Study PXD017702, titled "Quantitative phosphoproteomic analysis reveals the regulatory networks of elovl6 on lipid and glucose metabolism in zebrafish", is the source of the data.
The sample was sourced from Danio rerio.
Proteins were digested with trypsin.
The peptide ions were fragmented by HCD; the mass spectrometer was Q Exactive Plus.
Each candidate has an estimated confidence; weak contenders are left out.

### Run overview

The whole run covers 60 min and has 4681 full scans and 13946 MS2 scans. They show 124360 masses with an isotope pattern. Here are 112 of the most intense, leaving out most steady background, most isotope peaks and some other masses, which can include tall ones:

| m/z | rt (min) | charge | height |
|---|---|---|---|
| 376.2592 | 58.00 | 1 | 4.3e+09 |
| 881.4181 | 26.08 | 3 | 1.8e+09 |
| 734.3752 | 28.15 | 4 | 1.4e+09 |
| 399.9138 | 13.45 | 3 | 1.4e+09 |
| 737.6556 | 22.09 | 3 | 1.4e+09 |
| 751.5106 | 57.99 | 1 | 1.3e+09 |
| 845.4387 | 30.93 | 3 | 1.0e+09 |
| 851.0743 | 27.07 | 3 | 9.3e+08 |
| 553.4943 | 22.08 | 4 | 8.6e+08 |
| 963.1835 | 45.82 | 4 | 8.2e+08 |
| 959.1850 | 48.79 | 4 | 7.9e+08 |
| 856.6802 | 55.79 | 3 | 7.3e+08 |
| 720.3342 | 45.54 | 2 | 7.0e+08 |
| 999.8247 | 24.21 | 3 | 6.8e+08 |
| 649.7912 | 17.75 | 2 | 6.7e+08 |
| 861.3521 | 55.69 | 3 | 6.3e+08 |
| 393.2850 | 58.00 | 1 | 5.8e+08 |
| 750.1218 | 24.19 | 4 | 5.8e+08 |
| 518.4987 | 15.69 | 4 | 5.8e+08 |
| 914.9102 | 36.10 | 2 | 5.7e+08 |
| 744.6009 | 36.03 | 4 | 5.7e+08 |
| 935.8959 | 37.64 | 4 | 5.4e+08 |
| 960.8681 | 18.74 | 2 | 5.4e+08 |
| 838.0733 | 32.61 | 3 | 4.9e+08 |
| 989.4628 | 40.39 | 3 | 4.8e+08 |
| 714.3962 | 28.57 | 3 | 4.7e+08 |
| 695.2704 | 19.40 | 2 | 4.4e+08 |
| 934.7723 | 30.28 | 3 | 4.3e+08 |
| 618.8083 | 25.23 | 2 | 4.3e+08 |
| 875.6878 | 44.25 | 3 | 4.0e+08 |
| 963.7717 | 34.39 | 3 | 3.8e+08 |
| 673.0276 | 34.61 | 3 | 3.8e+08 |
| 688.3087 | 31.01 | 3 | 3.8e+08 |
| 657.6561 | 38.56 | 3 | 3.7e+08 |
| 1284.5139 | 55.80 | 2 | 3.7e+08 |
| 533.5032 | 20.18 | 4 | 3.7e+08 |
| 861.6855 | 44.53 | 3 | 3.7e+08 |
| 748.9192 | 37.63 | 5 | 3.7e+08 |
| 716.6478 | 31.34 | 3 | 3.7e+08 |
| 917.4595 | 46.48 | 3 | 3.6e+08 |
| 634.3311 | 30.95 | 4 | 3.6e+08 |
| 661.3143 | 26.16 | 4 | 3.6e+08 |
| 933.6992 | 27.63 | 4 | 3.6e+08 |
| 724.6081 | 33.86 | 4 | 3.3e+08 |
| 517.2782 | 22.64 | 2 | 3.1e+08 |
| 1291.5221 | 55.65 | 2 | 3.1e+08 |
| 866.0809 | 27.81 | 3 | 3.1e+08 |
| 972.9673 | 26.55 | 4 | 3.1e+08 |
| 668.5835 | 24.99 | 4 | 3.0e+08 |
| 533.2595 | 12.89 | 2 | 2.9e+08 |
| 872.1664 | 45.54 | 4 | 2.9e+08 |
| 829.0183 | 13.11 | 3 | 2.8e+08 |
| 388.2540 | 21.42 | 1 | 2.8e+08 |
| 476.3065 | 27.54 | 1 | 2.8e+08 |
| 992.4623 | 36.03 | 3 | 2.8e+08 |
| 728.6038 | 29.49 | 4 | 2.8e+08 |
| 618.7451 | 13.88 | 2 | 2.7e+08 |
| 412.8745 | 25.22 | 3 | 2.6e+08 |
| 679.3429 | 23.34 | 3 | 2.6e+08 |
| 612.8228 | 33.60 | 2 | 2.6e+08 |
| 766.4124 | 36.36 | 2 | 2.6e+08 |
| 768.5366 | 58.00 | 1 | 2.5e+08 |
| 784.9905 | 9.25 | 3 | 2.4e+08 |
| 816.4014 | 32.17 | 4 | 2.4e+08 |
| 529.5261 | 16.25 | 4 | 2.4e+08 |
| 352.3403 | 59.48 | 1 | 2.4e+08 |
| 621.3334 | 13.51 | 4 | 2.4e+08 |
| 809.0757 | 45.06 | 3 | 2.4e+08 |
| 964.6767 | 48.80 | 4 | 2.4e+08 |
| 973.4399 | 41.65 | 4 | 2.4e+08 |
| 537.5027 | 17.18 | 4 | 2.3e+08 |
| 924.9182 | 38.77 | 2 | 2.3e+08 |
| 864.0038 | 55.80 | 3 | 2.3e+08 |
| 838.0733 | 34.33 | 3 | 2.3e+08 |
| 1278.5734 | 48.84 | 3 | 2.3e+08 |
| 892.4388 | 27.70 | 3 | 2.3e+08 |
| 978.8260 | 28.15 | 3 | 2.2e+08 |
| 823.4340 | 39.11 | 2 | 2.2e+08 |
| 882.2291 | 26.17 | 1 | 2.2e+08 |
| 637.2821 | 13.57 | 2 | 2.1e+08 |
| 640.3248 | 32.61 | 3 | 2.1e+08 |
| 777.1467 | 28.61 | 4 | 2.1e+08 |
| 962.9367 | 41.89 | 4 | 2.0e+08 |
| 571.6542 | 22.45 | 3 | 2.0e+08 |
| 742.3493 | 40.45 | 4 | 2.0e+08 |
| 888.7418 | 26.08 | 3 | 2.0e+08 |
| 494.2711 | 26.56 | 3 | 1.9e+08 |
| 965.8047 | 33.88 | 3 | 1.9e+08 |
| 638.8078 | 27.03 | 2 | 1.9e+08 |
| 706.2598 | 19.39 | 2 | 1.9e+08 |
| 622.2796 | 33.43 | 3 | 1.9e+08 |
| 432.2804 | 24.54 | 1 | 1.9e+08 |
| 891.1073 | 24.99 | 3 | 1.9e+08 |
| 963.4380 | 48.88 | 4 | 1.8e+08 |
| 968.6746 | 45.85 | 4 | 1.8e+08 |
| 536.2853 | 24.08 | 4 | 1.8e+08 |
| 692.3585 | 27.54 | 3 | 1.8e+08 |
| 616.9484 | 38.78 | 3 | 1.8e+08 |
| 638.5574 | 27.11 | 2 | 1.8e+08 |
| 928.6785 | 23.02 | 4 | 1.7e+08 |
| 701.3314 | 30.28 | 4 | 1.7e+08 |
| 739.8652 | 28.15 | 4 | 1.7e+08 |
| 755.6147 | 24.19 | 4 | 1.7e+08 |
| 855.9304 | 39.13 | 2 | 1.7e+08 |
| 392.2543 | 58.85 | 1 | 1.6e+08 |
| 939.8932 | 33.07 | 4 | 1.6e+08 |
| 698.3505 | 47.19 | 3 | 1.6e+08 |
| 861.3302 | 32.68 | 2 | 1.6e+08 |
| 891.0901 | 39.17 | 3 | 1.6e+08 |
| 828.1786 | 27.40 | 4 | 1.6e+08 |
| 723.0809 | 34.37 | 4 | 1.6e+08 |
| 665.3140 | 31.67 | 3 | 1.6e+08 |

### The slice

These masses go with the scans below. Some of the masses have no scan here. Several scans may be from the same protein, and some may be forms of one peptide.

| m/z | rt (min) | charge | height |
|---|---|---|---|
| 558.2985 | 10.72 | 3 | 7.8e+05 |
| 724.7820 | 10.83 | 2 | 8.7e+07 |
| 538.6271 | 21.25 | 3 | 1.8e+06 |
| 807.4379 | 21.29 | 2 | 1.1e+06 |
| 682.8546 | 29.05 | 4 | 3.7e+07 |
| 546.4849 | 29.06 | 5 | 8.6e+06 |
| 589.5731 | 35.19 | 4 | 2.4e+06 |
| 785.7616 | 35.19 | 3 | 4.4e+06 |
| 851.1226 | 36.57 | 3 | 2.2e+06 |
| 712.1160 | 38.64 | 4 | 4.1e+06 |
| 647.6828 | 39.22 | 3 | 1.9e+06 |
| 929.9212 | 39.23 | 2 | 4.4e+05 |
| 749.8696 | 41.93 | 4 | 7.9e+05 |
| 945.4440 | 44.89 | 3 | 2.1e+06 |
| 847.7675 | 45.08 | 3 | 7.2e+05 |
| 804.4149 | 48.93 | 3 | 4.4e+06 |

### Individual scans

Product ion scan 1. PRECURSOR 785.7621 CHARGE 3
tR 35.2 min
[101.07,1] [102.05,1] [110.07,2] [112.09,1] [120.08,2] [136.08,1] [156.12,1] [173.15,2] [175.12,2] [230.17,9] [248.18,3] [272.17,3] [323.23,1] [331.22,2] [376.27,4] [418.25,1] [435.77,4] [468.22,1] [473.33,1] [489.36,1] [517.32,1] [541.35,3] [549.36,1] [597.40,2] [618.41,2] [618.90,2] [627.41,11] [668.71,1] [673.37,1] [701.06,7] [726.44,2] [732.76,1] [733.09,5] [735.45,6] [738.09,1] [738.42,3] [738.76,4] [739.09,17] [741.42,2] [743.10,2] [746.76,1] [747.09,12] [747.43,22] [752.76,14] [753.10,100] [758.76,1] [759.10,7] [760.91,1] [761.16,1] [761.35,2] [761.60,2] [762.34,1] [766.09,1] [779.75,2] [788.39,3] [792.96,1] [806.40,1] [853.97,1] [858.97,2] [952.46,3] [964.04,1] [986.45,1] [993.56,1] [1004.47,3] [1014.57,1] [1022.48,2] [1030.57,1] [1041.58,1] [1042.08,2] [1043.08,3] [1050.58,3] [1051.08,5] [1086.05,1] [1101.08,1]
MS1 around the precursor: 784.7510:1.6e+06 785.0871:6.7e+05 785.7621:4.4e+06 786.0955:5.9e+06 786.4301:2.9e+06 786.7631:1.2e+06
Shortlist: {"(+229.16)-TSVSS(+79.97)DTDLK(+229.16)LELRPR": "55%", "(+229.16)-TSVS(+79.97)SDTDLK(+229.16)LELRPR": "40%", "(+229.16)-TSVSSDT(+79.97)DLK(+229.16)LELRPR": "5%"}
Source protein: Na(+)/H(+) exchange regulatory cofactor NHE-RF (nherf1b, A0A8M2BLP8)
Fragment assignments under the best match: 102.05 is E immonium, 112.09 is R-NH3 immonium, 175.12 is y1, 230.17 is intact tag, 272.17 is y2, 331.22 is b1, 418.25 is b2, 517.32 is b3, 541.35 is y4, 618.41 is y8-H2O++, 618.90 is y8-NH3++, 627.41 is y8++, 673.37 is b5-H3PO4, 726.44 is y10-H2O++, 735.45 is y10++, 753.10 is precursor-H3PO4+++, 779.75 is precursor-H2O+++, 788.39 is b6-H3PO4, 792.96 is y11++, 858.97 is b12-H3PO4++, 964.04 is y15-H3PO4++, 993.56 is b14-H3PO4++, 1004.47 is b8-H3PO4

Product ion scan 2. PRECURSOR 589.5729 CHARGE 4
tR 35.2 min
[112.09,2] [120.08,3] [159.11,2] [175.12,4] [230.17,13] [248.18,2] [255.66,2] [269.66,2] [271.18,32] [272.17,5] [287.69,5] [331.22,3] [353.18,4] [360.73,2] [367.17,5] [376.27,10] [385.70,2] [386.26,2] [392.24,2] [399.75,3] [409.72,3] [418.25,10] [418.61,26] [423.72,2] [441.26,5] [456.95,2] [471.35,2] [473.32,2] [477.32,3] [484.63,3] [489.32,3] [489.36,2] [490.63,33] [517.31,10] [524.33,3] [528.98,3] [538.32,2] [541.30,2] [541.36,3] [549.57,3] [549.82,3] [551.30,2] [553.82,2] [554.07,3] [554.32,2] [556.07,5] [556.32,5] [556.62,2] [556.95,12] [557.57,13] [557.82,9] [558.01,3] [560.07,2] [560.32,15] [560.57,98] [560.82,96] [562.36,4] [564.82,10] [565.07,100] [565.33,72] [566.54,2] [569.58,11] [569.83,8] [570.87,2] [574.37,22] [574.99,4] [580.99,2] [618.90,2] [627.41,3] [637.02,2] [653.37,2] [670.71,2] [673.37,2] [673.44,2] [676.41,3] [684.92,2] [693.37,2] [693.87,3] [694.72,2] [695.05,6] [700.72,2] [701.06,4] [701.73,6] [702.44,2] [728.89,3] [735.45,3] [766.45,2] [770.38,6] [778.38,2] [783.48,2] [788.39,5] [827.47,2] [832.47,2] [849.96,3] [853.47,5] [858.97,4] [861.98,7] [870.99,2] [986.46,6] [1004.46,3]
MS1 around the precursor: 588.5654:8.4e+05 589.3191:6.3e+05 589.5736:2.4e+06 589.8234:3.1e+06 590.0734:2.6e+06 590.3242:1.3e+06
Shortlist: {"(+229.16)-TSVSS(+79.97)DTDLK(+229.16)LELRPR": "80%", "(+229.16)-TSVS(+79.97)SDTDLK(+229.16)LELRPR": "15%"}
Source protein: Na(+)/H(+) exchange regulatory cofactor NHE-RF (nherf1b, A0A8M2BLP8)
Fragment assignments under the best match: 112.09 is R-NH3 immonium, 175.12 is y1, 230.17 is intact tag, 271.18 is y4++, 272.17 is y2, 331.22 is b1, 392.24 is y6++, 418.25 is b2, 418.61 is y8+++, 456.95 is y9+++, 489.32 is a3, 490.63 is y10+++, 517.31 is b3, 524.33 is y4-NH3, 528.98 is y11+++, 541.36 is y4, 562.36 is y7-NH3++, 565.07 is precursor-H3PO4++++, 565.33 is precursor-H3PO4++++ isotope, 570.87 is y7++, 618.90 is y8-NH3++, 627.41 is y8++, 653.37 is y5-NH3, 673.37 is b5-H3PO4, 676.41 is y9-NH3++, 684.92 is y9++, 735.45 is y10++, 766.45 is y6-NH3, 778.38 is b10-NH3++, 783.48 is y6, 788.39 is b6-H3PO4, 827.47 is y12-H3PO4++, 858.97 is b12-H3PO4++, 870.99 is y13-H3PO4++, 1004.46 is b8-H3PO4

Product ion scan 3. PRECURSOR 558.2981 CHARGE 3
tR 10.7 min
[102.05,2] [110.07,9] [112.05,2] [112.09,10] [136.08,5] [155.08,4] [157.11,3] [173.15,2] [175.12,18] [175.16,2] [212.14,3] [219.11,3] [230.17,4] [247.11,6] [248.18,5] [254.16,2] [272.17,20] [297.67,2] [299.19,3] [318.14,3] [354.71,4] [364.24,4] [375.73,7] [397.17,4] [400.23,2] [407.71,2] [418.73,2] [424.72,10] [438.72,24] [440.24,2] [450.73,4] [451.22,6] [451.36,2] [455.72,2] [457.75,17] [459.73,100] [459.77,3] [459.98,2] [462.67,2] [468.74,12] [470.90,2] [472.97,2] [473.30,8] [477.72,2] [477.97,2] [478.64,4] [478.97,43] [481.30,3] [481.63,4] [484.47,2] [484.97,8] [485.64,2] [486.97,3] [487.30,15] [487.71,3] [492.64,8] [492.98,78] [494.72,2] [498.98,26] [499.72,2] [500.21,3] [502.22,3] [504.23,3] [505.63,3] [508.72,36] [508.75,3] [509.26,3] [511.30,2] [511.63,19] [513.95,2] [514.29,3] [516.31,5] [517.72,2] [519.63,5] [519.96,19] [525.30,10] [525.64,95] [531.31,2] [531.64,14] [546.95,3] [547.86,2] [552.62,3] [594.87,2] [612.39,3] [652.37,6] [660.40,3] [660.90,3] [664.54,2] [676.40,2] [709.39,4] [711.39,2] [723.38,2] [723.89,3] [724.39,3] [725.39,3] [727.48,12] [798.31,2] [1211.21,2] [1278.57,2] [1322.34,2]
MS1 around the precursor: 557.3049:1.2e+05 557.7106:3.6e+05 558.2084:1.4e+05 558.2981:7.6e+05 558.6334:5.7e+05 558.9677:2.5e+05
Shortlist: no reliable match

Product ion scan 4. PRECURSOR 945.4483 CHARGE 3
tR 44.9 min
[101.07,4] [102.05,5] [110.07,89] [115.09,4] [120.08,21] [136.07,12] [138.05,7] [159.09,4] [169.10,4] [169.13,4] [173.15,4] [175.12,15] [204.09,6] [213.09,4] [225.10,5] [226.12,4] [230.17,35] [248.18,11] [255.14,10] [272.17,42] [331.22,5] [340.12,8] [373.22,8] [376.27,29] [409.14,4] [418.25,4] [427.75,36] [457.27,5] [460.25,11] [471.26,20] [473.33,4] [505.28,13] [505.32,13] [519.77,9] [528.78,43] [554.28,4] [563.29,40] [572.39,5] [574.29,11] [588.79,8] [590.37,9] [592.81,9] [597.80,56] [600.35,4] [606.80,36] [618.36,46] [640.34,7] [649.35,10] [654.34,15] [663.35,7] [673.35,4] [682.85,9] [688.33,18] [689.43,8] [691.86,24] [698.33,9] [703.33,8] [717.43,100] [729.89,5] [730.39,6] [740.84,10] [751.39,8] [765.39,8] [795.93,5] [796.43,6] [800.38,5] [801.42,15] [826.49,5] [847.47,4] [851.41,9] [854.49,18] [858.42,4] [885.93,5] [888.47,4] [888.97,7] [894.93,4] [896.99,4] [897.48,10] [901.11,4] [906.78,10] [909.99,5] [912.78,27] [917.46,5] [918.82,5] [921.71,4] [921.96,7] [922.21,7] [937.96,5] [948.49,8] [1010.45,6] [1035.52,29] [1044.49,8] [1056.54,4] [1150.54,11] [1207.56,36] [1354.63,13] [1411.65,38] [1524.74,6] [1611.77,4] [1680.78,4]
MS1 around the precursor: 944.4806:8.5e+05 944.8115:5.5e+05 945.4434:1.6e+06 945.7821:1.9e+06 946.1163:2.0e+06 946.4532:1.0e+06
Shortlist: {"(+229.16)-TSSLVHSDS(+79.97)SLGFGDSFLNNSTPR": "98%"}
Source protein: Echinoderm microtubule-associated protein-like 4 isoform X1 (eml4, A0AC58H3P8)
Fragment assignments: 110.07 is H immonium, 120.08 is F immonium, 175.12 is y1, 225.10 is int. HS, 230.17 is intact tag, 255.14 is y2-NH3, 272.17 is y2, 331.22 is b1, 340.12 is int. HSD, 373.22 is y3, 418.25 is b2, 427.75 is b6++, 460.25 is y4, 471.26 is b7++, 505.28 is b3, 519.77 is b8-H2O++, 528.78 is b8++, 563.29 is b9-H3PO4++, 574.29 is y5, 590.37 is a4, 600.35 is b4-H2O, 606.80 is b10-H3PO4++, 618.36 is b4, 663.35 is b11-H3PO4++, 688.33 is y6, 689.43 is a5, 691.86 is b12-H3PO4++, 703.33 is b11-H2O++, 717.43 is b5, 740.84 is b12++, 765.39 is b13-H3PO4++, 801.42 is y7, 826.49 is a6, 851.41 is b15-H3PO4++, 854.49 is b6, 894.93 is b16-H3PO4++, 912.78 is precursor-H3PO4+++, 948.49 is y8, 1010.45 is y19-H3PO4++, 1035.52 is y9, 1056.54 is b8, 1150.54 is y10, 1207.56 is y11, 1354.63 is y12, 1411.65 is y13, 1524.74 is y14, 1611.77 is y15, 1680.78 is y16-H3PO4

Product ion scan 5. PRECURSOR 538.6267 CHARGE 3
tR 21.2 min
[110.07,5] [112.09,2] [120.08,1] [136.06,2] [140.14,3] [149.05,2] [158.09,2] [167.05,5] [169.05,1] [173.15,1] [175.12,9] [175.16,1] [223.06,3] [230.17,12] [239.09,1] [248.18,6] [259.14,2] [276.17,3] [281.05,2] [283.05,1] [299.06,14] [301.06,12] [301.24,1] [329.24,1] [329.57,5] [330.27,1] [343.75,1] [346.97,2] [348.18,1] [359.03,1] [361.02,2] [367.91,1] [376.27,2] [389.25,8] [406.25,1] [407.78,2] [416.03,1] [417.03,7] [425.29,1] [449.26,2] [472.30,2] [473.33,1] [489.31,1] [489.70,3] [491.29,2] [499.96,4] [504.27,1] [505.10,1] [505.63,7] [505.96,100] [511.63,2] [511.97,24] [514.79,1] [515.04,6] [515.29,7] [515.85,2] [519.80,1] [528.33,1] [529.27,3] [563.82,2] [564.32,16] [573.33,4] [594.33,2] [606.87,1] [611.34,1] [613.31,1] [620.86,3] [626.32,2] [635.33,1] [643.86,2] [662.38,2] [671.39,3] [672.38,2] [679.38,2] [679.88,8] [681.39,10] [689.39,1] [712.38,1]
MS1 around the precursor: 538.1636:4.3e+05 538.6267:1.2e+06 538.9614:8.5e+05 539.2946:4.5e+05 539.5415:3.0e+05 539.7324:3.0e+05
Shortlist: {"(+229.16)-VK(+229.16)QES(+79.97)DITR": "99%"}
Source protein: Succinyl-CoA:3-ketoacid-coenzyme A transferase (oxct1b, Q08CC2)
Fragment assignments: 112.09 is R-NH3 immonium, 158.09 is y1-NH3, 175.12 is y1, 230.17 is intact tag, 259.14 is y2-NH3, 276.17 is y2, 301.24 is a1, 329.24 is b1, 343.75 is b2++, 389.25 is y3, 407.78 is b3++, 472.30 is b4++, 504.27 is y4, 505.96 is precursor-H3PO4+++, 564.32 is b6-H3PO4++, 594.33 is y8-H3PO4++, 613.31 is b6++, 620.86 is b7-H3PO4++, 671.39 is b8-H3PO4++

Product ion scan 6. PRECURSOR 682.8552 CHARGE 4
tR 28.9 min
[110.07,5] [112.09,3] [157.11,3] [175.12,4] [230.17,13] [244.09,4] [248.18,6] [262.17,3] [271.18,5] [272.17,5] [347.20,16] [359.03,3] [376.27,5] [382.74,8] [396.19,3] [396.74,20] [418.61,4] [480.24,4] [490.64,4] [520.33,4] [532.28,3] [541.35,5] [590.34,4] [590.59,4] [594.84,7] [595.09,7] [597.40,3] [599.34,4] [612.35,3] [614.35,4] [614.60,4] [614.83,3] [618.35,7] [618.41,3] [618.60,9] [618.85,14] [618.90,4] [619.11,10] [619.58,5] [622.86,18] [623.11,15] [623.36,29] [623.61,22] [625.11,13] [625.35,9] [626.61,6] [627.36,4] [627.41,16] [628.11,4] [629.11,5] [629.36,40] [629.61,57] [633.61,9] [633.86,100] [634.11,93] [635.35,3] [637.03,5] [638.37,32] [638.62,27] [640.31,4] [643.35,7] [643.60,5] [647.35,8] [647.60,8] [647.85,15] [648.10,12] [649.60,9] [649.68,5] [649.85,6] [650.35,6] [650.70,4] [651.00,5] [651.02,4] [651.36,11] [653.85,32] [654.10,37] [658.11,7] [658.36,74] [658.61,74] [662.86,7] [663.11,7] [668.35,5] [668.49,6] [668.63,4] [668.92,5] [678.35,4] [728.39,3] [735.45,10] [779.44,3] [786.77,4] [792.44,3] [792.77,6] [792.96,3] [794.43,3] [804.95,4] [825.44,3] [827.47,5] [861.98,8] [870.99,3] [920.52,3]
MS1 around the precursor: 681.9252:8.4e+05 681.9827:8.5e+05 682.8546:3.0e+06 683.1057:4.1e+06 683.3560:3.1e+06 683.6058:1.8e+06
Shortlist: {"(+229.16)-HRTS(+79.97)VSS(+79.97)DTDLK(+229.16)LELRPR": "50%", "(+229.16)-HRTS(+79.97)VS(+79.97)SDTDLK(+229.16)LELRPR": "25%", "(+229.16)-HRT(+79.97)SVSS(+79.97)DTDLK(+229.16)LELRPR": "10%", "(+229.16)-HRT(+79.97)SVS(+79.97)SDTDLK(+229.16)LELRPR": "5%"}
Source protein: Na(+)/H(+) exchange regulatory cofactor NHE-RF (nherf1b, A0A8M2BLP8)
Fragment assignments under the best match: 110.07 is H immonium, 112.09 is R-NH3 immonium, 157.11 is y1-H2O, 175.12 is y1, 230.17 is intact tag, 262.17 is b2++, 271.18 is y4++, 272.17 is y2, 347.20 is b4-H3PO4++, 396.19 is b4++, 396.74 is b5-H3PO4++, 418.61 is y8+++, 480.24 is b6-H2O++, 490.64 is y10+++, 541.35 is y4, 618.41 is y8-H2O++, 618.90 is y8-NH3++, 627.41 is y8++, 658.36 is precursor-H3PO4++++, 658.61 is precursor-H3PO4++++ isotope, 678.35 is precursor-H2O++++, 735.45 is y10++, 792.96 is y11++, 827.47 is y12-H3PO4++, 870.99 is y13-H3PO4++, 920.52 is y14-H3PO4++

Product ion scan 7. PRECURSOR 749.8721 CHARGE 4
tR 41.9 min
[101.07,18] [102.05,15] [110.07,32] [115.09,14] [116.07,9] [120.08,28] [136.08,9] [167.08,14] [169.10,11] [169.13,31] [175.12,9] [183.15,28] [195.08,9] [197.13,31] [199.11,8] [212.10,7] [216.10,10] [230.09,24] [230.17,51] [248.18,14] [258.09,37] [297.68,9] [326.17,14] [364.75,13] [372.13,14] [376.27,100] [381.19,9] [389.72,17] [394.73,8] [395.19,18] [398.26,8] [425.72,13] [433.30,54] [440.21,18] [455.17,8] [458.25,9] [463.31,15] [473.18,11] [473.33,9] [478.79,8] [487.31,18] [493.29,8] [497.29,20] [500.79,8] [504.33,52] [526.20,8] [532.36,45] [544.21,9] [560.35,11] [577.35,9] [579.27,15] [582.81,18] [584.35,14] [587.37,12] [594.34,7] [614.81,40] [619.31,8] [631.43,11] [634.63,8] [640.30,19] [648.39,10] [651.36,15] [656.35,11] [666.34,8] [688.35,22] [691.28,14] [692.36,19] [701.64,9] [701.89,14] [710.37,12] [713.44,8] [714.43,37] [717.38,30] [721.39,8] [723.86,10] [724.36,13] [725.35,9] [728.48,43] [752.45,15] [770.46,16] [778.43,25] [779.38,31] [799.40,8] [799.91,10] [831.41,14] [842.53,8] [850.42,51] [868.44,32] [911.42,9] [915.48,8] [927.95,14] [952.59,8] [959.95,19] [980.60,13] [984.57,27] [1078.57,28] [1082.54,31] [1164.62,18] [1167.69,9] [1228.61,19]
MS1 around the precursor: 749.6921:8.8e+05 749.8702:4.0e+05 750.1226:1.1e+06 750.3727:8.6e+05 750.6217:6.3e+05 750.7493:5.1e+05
Shortlist: {"(+229.16)-S(+79.97)VTISAPIPC(+57.02)NTAFPTDHPAM(+15.99)SK(+229.16)": "95%", "(+229.16)-SVT(+79.97)ISAPIPC(+57.02)NTAFPTDHPAM(+15.99)SK(+229.16)": "5%"}
Source protein: Bridging integrator 2b isoform X1 (bin2b, A0AC58JQE5)
Fragment assignments under the best match: 110.07 is H immonium, 120.08 is F immonium, 230.17 is intact tag, 372.13 is int. PC(+57.02)N, 376.27 is y1, 389.72 is y5++, 398.26 is b2-H3PO4, 458.25 is y6++, 463.31 is y2, 473.18 is int. PC(+57.02)NT, 544.21 is int. PC(+57.02)NTA, 579.27 is b3-H2O, 582.81 is y9-CH4SO++, 614.81 is y9++, 640.30 is y15+++, 656.35 is y10-CH4SO++, 688.35 is y10++, 691.28 is int. PC(+57.02)NTAF, 692.36 is b4-H2O, 710.37 is b4, 714.43 is y5-CH4SO, 723.86 is y11++, 724.36 is y11++ isotope, 770.46 is b6-H3PO4, 778.43 is y5, 779.38 is b5-H2O, 799.40 is y13-CH4SO++, 799.91 is y13-CH4SO++ isotope, 831.41 is y13++, 850.42 is b6-H2O, 868.44 is b6, 911.42 is y14++, 915.48 is y6, 927.95 is y15-CH4SO++, 959.95 is y15++, 980.60 is b8-H3PO4, 1078.57 is b8, 1164.62 is y9-CH4SO, 1228.61 is y9

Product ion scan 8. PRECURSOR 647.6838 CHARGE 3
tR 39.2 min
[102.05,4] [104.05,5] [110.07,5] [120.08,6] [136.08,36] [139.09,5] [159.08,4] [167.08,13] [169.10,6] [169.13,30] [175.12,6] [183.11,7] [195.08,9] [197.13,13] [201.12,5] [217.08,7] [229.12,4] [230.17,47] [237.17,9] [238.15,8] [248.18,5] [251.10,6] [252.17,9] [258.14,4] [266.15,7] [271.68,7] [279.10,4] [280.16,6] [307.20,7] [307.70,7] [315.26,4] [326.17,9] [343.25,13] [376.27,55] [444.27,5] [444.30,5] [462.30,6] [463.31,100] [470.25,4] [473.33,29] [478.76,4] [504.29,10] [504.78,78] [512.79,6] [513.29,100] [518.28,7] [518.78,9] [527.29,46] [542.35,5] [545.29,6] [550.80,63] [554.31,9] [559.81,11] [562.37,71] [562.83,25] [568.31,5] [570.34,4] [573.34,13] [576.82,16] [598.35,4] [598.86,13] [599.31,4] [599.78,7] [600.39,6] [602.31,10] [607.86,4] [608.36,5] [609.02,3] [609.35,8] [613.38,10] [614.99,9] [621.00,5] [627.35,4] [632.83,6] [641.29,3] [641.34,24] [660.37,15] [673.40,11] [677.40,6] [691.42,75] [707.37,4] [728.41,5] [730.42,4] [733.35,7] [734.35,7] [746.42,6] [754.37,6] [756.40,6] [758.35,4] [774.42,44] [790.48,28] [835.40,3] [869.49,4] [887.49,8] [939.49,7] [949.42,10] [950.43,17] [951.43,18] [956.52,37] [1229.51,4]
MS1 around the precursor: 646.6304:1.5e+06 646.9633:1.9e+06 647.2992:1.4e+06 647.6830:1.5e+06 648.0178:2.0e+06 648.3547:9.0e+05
Shortlist: {"(+229.16)-LTESNLS(+79.97)PVEVSK(+229.16)": "99%"}
Source protein: Centrosome-associated protein 350 isoform X1 (cep350, A0AB32TW94)
Fragment assignments: 102.05 is E immonium, 230.17 is intact tag, 315.26 is a1, 326.17 is int. PVE, 343.25 is b1, 376.27 is y1, 444.27 is y6++, 444.30 is b2, 463.31 is y2, 562.37 is y3, 573.34 is b3, 660.37 is b4, 673.40 is y4-H2O, 691.42 is y4, 746.42 is a5, 756.40 is b5-H2O, 774.42 is b5, 790.48 is y5, 869.49 is b6-H2O, 887.49 is b6, 956.52 is b7-H3PO4

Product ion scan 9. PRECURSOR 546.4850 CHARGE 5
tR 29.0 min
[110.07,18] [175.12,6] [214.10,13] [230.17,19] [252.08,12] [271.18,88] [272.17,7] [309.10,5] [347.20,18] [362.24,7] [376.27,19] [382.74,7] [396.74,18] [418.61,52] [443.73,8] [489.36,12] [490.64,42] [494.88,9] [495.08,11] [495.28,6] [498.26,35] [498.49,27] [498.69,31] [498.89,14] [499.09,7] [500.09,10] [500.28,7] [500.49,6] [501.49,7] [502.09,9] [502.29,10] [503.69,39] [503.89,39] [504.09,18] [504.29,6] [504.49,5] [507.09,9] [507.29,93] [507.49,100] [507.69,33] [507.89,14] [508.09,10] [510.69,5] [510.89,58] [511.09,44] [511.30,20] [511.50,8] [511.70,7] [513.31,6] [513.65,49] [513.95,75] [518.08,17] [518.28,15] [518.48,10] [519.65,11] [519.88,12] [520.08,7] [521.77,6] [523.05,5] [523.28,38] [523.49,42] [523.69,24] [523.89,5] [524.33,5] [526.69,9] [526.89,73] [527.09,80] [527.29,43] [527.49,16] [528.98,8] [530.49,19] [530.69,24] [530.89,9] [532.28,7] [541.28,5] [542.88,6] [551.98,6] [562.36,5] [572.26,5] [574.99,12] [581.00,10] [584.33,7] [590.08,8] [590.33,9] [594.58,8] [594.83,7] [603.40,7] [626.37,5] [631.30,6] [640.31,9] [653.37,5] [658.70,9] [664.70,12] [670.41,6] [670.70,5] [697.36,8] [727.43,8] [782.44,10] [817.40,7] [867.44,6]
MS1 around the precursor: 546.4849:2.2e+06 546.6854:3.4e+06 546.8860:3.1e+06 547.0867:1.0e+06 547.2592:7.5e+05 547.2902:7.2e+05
Shortlist: {"(+229.16)-HRTS(+79.97)VSSDT(+79.97)DLK(+229.16)LELRPR": "30%", "(+229.16)-HRTS(+79.97)VSS(+79.97)DTDLK(+229.16)LELRPR": "20%", "(+229.16)-HRTS(+79.97)VS(+79.97)SDTDLK(+229.16)LELRPR": "15%", "(+229.16)-HRT(+79.97)SVSSDT(+79.97)DLK(+229.16)LELRPR": "10%"}
Source protein: Na(+)/H(+) exchange regulatory cofactor NHE-RF (nherf1b, A0A8M2BLP8), if the peptide is right
Fragment assignments under the best match: 110.07 is H immonium, 175.12 is y1, 230.17 is intact tag, 271.18 is y4++, 272.17 is y2, 347.20 is b4-H3PO4++, 396.74 is b5-H3PO4++, 418.61 is y8+++, 524.33 is y4-NH3, 526.89 is precursor-H3PO4^5, 527.09 is precursor-H3PO4^5 isotope, 527.29 is precursor-H3PO4^5 2nd isotope, 527.49 is precursor-H3PO4^5 3rd isotope, 541.28 is b8-H3PO4++, 542.88 is precursor-H2O^5, 562.36 is y7-NH3++, 653.37 is y5-NH3

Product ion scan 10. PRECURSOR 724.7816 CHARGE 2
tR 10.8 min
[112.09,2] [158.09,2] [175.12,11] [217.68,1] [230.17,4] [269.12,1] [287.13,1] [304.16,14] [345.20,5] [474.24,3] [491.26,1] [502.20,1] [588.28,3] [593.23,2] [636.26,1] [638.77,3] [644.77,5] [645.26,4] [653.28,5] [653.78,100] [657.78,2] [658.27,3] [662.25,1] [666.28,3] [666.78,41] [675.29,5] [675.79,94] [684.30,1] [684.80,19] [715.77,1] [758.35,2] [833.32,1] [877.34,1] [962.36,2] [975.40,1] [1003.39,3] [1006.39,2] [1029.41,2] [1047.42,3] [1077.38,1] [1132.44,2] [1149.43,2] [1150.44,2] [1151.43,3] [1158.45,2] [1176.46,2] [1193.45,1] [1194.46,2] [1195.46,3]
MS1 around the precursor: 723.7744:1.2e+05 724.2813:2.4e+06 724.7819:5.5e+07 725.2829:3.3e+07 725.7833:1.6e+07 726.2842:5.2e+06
Shortlist: {"(+229.16)-DENTS(+79.97)C(+57.02)EER": "75%", "(+229.16)-DENT(+79.97)SC(+57.02)EER": "20%"}
Source protein: Vitellogenin 3, phosvitinless (vtg3, F1QQQ3)
Fragment assignments under the best match: 112.09 is R-NH3 immonium, 158.09 is y1-NH3, 175.12 is y1, 230.17 is intact tag, 287.13 is y2-NH3, 304.16 is y2, 345.20 is b1, 474.24 is b2, 588.28 is b3, 593.23 is y4, 662.25 is y5-H3PO4, 675.79 is precursor-H3PO4++, 715.77 is precursor-H2O++, 758.35 is b5-H3PO4, 877.34 is y7-H3PO4, 1006.39 is y8-H3PO4, 1047.42 is b7-H3PO4, 1176.46 is b8-H3PO4

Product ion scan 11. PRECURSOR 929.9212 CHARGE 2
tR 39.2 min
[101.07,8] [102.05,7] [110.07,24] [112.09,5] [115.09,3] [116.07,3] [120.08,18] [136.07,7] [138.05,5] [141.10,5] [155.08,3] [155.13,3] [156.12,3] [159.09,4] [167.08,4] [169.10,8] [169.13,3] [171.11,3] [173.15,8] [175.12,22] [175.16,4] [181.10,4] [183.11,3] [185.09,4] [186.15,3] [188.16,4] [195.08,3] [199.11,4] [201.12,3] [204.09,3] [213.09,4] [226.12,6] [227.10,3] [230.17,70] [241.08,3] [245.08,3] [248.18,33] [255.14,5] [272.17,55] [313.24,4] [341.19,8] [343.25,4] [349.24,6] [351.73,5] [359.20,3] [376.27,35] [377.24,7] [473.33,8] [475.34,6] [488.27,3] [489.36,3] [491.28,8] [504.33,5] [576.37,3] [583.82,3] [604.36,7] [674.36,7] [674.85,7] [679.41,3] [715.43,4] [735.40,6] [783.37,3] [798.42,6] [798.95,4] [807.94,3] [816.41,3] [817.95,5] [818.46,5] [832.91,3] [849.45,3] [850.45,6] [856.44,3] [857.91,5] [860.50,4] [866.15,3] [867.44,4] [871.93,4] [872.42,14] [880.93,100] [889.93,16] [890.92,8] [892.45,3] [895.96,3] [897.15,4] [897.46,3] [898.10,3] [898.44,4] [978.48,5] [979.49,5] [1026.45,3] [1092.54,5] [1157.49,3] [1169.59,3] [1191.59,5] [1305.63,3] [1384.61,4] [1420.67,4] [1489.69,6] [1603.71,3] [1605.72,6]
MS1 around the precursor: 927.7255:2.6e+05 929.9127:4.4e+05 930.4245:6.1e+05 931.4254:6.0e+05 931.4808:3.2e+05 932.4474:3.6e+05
Shortlist: {"(+229.16)-FNLMNENVNDS(+79.97)PR": "99%"}
Source protein: Protocadherin-1 isoform X1 (pcdh1b, A0AC58H8A1)
Fragment assignments: 102.05 is E immonium, 112.09 is R-NH3 immonium, 120.08 is F immonium, 175.12 is y1, 230.17 is intact tag, 255.14 is y2-NH3, 272.17 is y2, 341.19 is y3-H3PO4, 349.24 is a1, 377.24 is b1, 491.28 is b2, 576.37 is a3, 604.36 is b3, 735.40 is b4, 783.37 is y7-H3PO4, 849.45 is b5, 880.93 is precursor-H3PO4++, 978.48 is b6, 979.49 is b6 isotope, 1026.45 is y9-H3PO4, 1092.54 is b7, 1157.49 is y10-H3PO4, 1191.59 is b8, 1305.63 is b9, 1384.61 is y12-H3PO4, 1420.67 is b10, 1489.69 is b11-H3PO4

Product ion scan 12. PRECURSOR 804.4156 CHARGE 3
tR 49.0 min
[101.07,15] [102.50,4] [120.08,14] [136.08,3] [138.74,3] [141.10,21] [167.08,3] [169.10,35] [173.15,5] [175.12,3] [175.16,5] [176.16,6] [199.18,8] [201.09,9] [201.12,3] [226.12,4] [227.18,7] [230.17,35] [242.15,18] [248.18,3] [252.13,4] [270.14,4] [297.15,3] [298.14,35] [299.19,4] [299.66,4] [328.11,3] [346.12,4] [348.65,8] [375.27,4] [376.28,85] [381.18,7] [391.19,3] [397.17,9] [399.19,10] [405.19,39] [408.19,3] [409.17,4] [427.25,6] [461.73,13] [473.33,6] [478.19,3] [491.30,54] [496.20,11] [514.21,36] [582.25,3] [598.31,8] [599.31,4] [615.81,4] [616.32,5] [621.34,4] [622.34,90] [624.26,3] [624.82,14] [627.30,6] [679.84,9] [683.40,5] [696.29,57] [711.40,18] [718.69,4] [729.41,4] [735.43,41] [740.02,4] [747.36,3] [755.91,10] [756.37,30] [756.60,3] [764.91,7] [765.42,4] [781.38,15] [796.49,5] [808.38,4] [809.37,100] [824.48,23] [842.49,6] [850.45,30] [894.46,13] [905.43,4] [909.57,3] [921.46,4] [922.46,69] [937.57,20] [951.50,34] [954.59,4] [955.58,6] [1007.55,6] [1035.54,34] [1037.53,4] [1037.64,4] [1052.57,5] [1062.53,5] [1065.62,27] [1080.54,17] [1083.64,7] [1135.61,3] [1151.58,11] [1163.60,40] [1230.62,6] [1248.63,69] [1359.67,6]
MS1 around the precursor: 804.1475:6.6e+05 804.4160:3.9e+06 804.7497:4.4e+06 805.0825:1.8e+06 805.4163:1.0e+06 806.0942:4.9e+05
Shortlist: {"(+229.16)-S(+79.97)QGNLLLQPAETDIMDK(+229.16)": "99%"}
Source protein: NADPH oxidase organizer 1a (noxo1a, A0A8M1NC05)
Fragment assignments: 101.07 is Q immonium, 141.10 is int. PA-CO, 169.10 is int. PA, 199.18 is int. LL-CO, 201.09 is int. AE, 226.12 is int. QP, 227.18 is int. LL, 230.17 is intact tag, 242.15 is int. LQ, 297.15 is int. QPA, 298.14 is int. PAE, 328.11 is int. ETD-H2O, 346.12 is int. ETD, 376.28 is y1, 397.17 is b1, 399.19 is int. PAET, 427.25 is b2-H3PO4, 491.30 is y2, 514.21 is int. PAETD, 582.25 is b3, 598.31 is b4-H3PO4, 615.81 is y9-H2O++, 616.32 is y9-H2O++ isotope, 622.34 is y3, 624.82 is y9++, 627.30 is int. PAETDI, 679.84 is y10-H2O++, 696.29 is b4, 711.40 is b5-H3PO4, 735.43 is y4, 781.38 is a5, 809.37 is b5, 824.48 is b6-H3PO4, 850.45 is y5, 894.46 is a6, 905.43 is b6-NH3, 922.46 is b6, 937.57 is b7-H3PO4, 951.50 is y6, 1007.55 is a7, 1035.54 is b7, 1062.53 is y7-H2O, 1065.62 is b8-H3PO4, 1080.54 is y7, 1135.61 is a8, 1151.58 is y8, 1163.60 is b8, 1230.62 is y9-H2O, 1248.63 is y9, 1359.67 is y10-NH3

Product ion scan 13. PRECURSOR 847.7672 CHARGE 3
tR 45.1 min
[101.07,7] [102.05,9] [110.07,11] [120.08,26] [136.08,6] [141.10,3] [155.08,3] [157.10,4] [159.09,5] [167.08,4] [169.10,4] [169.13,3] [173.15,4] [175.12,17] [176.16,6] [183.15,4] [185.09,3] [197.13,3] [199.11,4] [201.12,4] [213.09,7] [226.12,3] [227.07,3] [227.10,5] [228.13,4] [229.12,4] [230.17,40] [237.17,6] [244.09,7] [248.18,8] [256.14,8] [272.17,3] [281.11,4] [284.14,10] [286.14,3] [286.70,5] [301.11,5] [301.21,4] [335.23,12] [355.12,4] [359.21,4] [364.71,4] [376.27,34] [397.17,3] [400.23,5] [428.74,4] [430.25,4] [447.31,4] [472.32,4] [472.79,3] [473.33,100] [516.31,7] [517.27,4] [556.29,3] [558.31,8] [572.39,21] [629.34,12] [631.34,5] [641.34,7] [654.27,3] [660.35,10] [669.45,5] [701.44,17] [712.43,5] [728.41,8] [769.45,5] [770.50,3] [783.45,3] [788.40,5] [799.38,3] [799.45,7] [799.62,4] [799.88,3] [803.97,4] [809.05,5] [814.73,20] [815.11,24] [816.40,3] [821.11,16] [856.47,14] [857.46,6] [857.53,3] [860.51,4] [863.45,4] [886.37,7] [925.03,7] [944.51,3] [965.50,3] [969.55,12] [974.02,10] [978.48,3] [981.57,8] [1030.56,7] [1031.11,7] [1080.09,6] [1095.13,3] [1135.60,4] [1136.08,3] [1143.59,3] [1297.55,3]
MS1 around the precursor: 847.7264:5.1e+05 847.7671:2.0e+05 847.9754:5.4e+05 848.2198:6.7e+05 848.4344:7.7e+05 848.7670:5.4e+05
Shortlist: {"(+229.16)-S(+79.97)AADLNLIDK(+229.16)ESDDVLER": "40%"}
Source protein: Transcription initiation factor TFIID subunit 5 (taf5, Q32PW4), if the peptide is right
Fragment assignments: 102.05 is E immonium, 175.12 is y1, 230.17 is intact tag, 397.17 is b1, 516.31 is y4, 556.29 is b4-H3PO4, 631.34 is y5, 654.27 is b4, 660.35 is y9++, 815.11 is precursor-H3PO4+++, 944.51 is y14++

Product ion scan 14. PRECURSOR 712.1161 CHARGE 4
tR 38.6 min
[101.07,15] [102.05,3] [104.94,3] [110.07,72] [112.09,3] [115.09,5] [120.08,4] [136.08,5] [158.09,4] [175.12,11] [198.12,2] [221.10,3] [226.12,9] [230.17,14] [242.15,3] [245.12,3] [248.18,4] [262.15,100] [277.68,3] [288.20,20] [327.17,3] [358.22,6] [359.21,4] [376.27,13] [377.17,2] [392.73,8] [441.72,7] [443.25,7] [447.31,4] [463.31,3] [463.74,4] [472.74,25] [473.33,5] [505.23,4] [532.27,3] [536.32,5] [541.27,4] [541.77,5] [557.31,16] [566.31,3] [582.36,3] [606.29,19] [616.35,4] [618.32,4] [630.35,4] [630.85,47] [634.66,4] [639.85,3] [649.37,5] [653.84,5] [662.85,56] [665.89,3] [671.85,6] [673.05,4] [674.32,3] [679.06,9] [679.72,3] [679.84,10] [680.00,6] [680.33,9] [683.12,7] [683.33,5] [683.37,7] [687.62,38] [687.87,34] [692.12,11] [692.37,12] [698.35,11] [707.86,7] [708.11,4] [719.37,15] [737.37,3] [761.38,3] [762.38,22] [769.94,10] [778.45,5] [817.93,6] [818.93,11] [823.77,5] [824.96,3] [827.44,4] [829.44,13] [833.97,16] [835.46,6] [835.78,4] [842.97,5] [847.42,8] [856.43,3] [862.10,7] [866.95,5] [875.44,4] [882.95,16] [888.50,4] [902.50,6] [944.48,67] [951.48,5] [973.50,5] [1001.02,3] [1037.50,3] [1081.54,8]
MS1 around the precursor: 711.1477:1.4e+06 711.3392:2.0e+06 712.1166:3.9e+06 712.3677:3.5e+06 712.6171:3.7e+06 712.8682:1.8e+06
Shortlist: {"(+229.16)-EISRS(+79.97)TLDLAQLQHPQTLQDSR": "80%", "(+229.16)-EIS(+79.97)RSTLDLAQLQHPQTLQDSR": "15%"}
Source protein: NADPH oxidase organizer 1a (noxo1a, A0A8M1NC05)
Fragment assignments under the best match: 101.07 is Q immonium, 102.05 is E immonium, 110.07 is H immonium, 112.09 is R-NH3 immonium, 158.09 is y1-NH3, 175.12 is y1, 198.12 is int. PQ-CO, 226.12 is int. PQ, 230.17 is intact tag, 242.15 is int. QL, 245.12 is y2-NH3, 262.15 is y2, 327.17 is int. PQT, 358.22 is b4++, 359.21 is b1, 377.17 is y3, 392.73 is b5-H3PO4++, 441.72 is b5++, 443.25 is b6-H3PO4++, 463.74 is y8-H2O++, 472.74 is y8++, 505.23 is y4, 532.27 is y9-H2O++, 541.27 is y9++, 541.77 is y9++ isotope, 557.31 is b8-H3PO4++, 606.29 is b8++, 618.32 is y5, 634.66 is b14+++, 649.37 is b10-H3PO4++, 687.62 is precursor-H3PO4++++, 687.87 is precursor-H3PO4++++ isotope, 698.35 is b10++, 707.86 is precursor-NH3++++, 708.11 is precursor-NH3++++ isotope, 719.37 is y6, 761.38 is y13++, 762.38 is b11++, 769.94 is b12-H3PO4++, 817.93 is y14++, 818.93 is b12++, 833.97 is b13-H3PO4++, 847.42 is y7, 862.10 is b20+++, 875.44 is y15++, 882.95 is b13++, 902.50 is b14-H3PO4++, 944.48 is y8, 951.48 is b14++, 973.50 is y17-H2O++, 1081.54 is y9

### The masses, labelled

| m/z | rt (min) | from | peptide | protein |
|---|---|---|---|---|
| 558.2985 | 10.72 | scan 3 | not assigned | - |
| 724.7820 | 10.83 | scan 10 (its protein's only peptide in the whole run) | (+229.16)-DENTS(+79.97)C(+57.02)EER (site uncertain) | vtg3 (rests on one peptide) |
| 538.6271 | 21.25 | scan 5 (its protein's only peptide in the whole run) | (+229.16)-VK(+229.16)QES(+79.97)DITR | oxct1b (rests on one peptide) |
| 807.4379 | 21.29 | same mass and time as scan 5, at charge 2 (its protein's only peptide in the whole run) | (+229.16)-VK(+229.16)QES(+79.97)DITR | oxct1b (rests on one peptide) |
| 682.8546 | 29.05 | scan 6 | (+229.16)-HRTS(+79.97)VSS(+79.97)DTDLK(+229.16)LELRPR (site uncertain) | nherf1b |
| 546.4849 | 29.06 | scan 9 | (+229.16)-HRTS(+79.97)VSSDT(+79.97)DLK(+229.16)LELRPR (only a guess) | nherf1b, if the peptide is right |
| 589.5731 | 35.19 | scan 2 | (+229.16)-TSVSS(+79.97)DTDLK(+229.16)LELRPR (site uncertain) | nherf1b |
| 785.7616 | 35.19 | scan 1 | (+229.16)-TSVSS(+79.97)DTDLK(+229.16)LELRPR (site uncertain) | nherf1b |
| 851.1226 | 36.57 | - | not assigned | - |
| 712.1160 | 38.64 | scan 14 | (+229.16)-EISRS(+79.97)TLDLAQLQHPQTLQDSR (site uncertain) | noxo1a |
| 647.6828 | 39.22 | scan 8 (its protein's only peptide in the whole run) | (+229.16)-LTESNLS(+79.97)PVEVSK(+229.16) | cep350 (rests on one peptide) |
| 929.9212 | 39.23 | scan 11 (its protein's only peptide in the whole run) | (+229.16)-FNLMNENVNDS(+79.97)PR | pcdh1b (rests on one peptide) |
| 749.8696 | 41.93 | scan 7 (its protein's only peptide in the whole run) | (+229.16)-S(+79.97)VTISAPIPC(+57.02)NTAFPTDHPAM(+15.99)SK(+229.16) (site uncertain) | bin2b (rests on one peptide) |
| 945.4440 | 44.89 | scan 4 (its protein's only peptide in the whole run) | (+229.16)-TSSLVHSDS(+79.97)SLGFGDSFLNNSTPR | eml4 (rests on one peptide) |
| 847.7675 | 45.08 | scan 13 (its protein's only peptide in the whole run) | (+229.16)-S(+79.97)AADLNLIDK(+229.16)ESDDVLER (only a guess) | taf5, if the peptide is right (rests on one peptide) |
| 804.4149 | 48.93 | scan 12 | (+229.16)-S(+79.97)QGNLLLQPAETDIMDK(+229.16) | noxo1a |

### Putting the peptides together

- Scans 1, 2 and 6: 2 peptides of Na(+)/H(+) exchange regulatory cofactor NHE-RF (nherf1b, A0A8M2BLP8). These scans cover residues 154-171 of its 373 residues. Scan 9 may belong here too.
- Scans 12 and 14: 2 peptides of NADPH oxidase organizer 1a (noxo1a, A0A8M1NC05). These scans cover residues 302-323 and 330-346 of its 469 residues.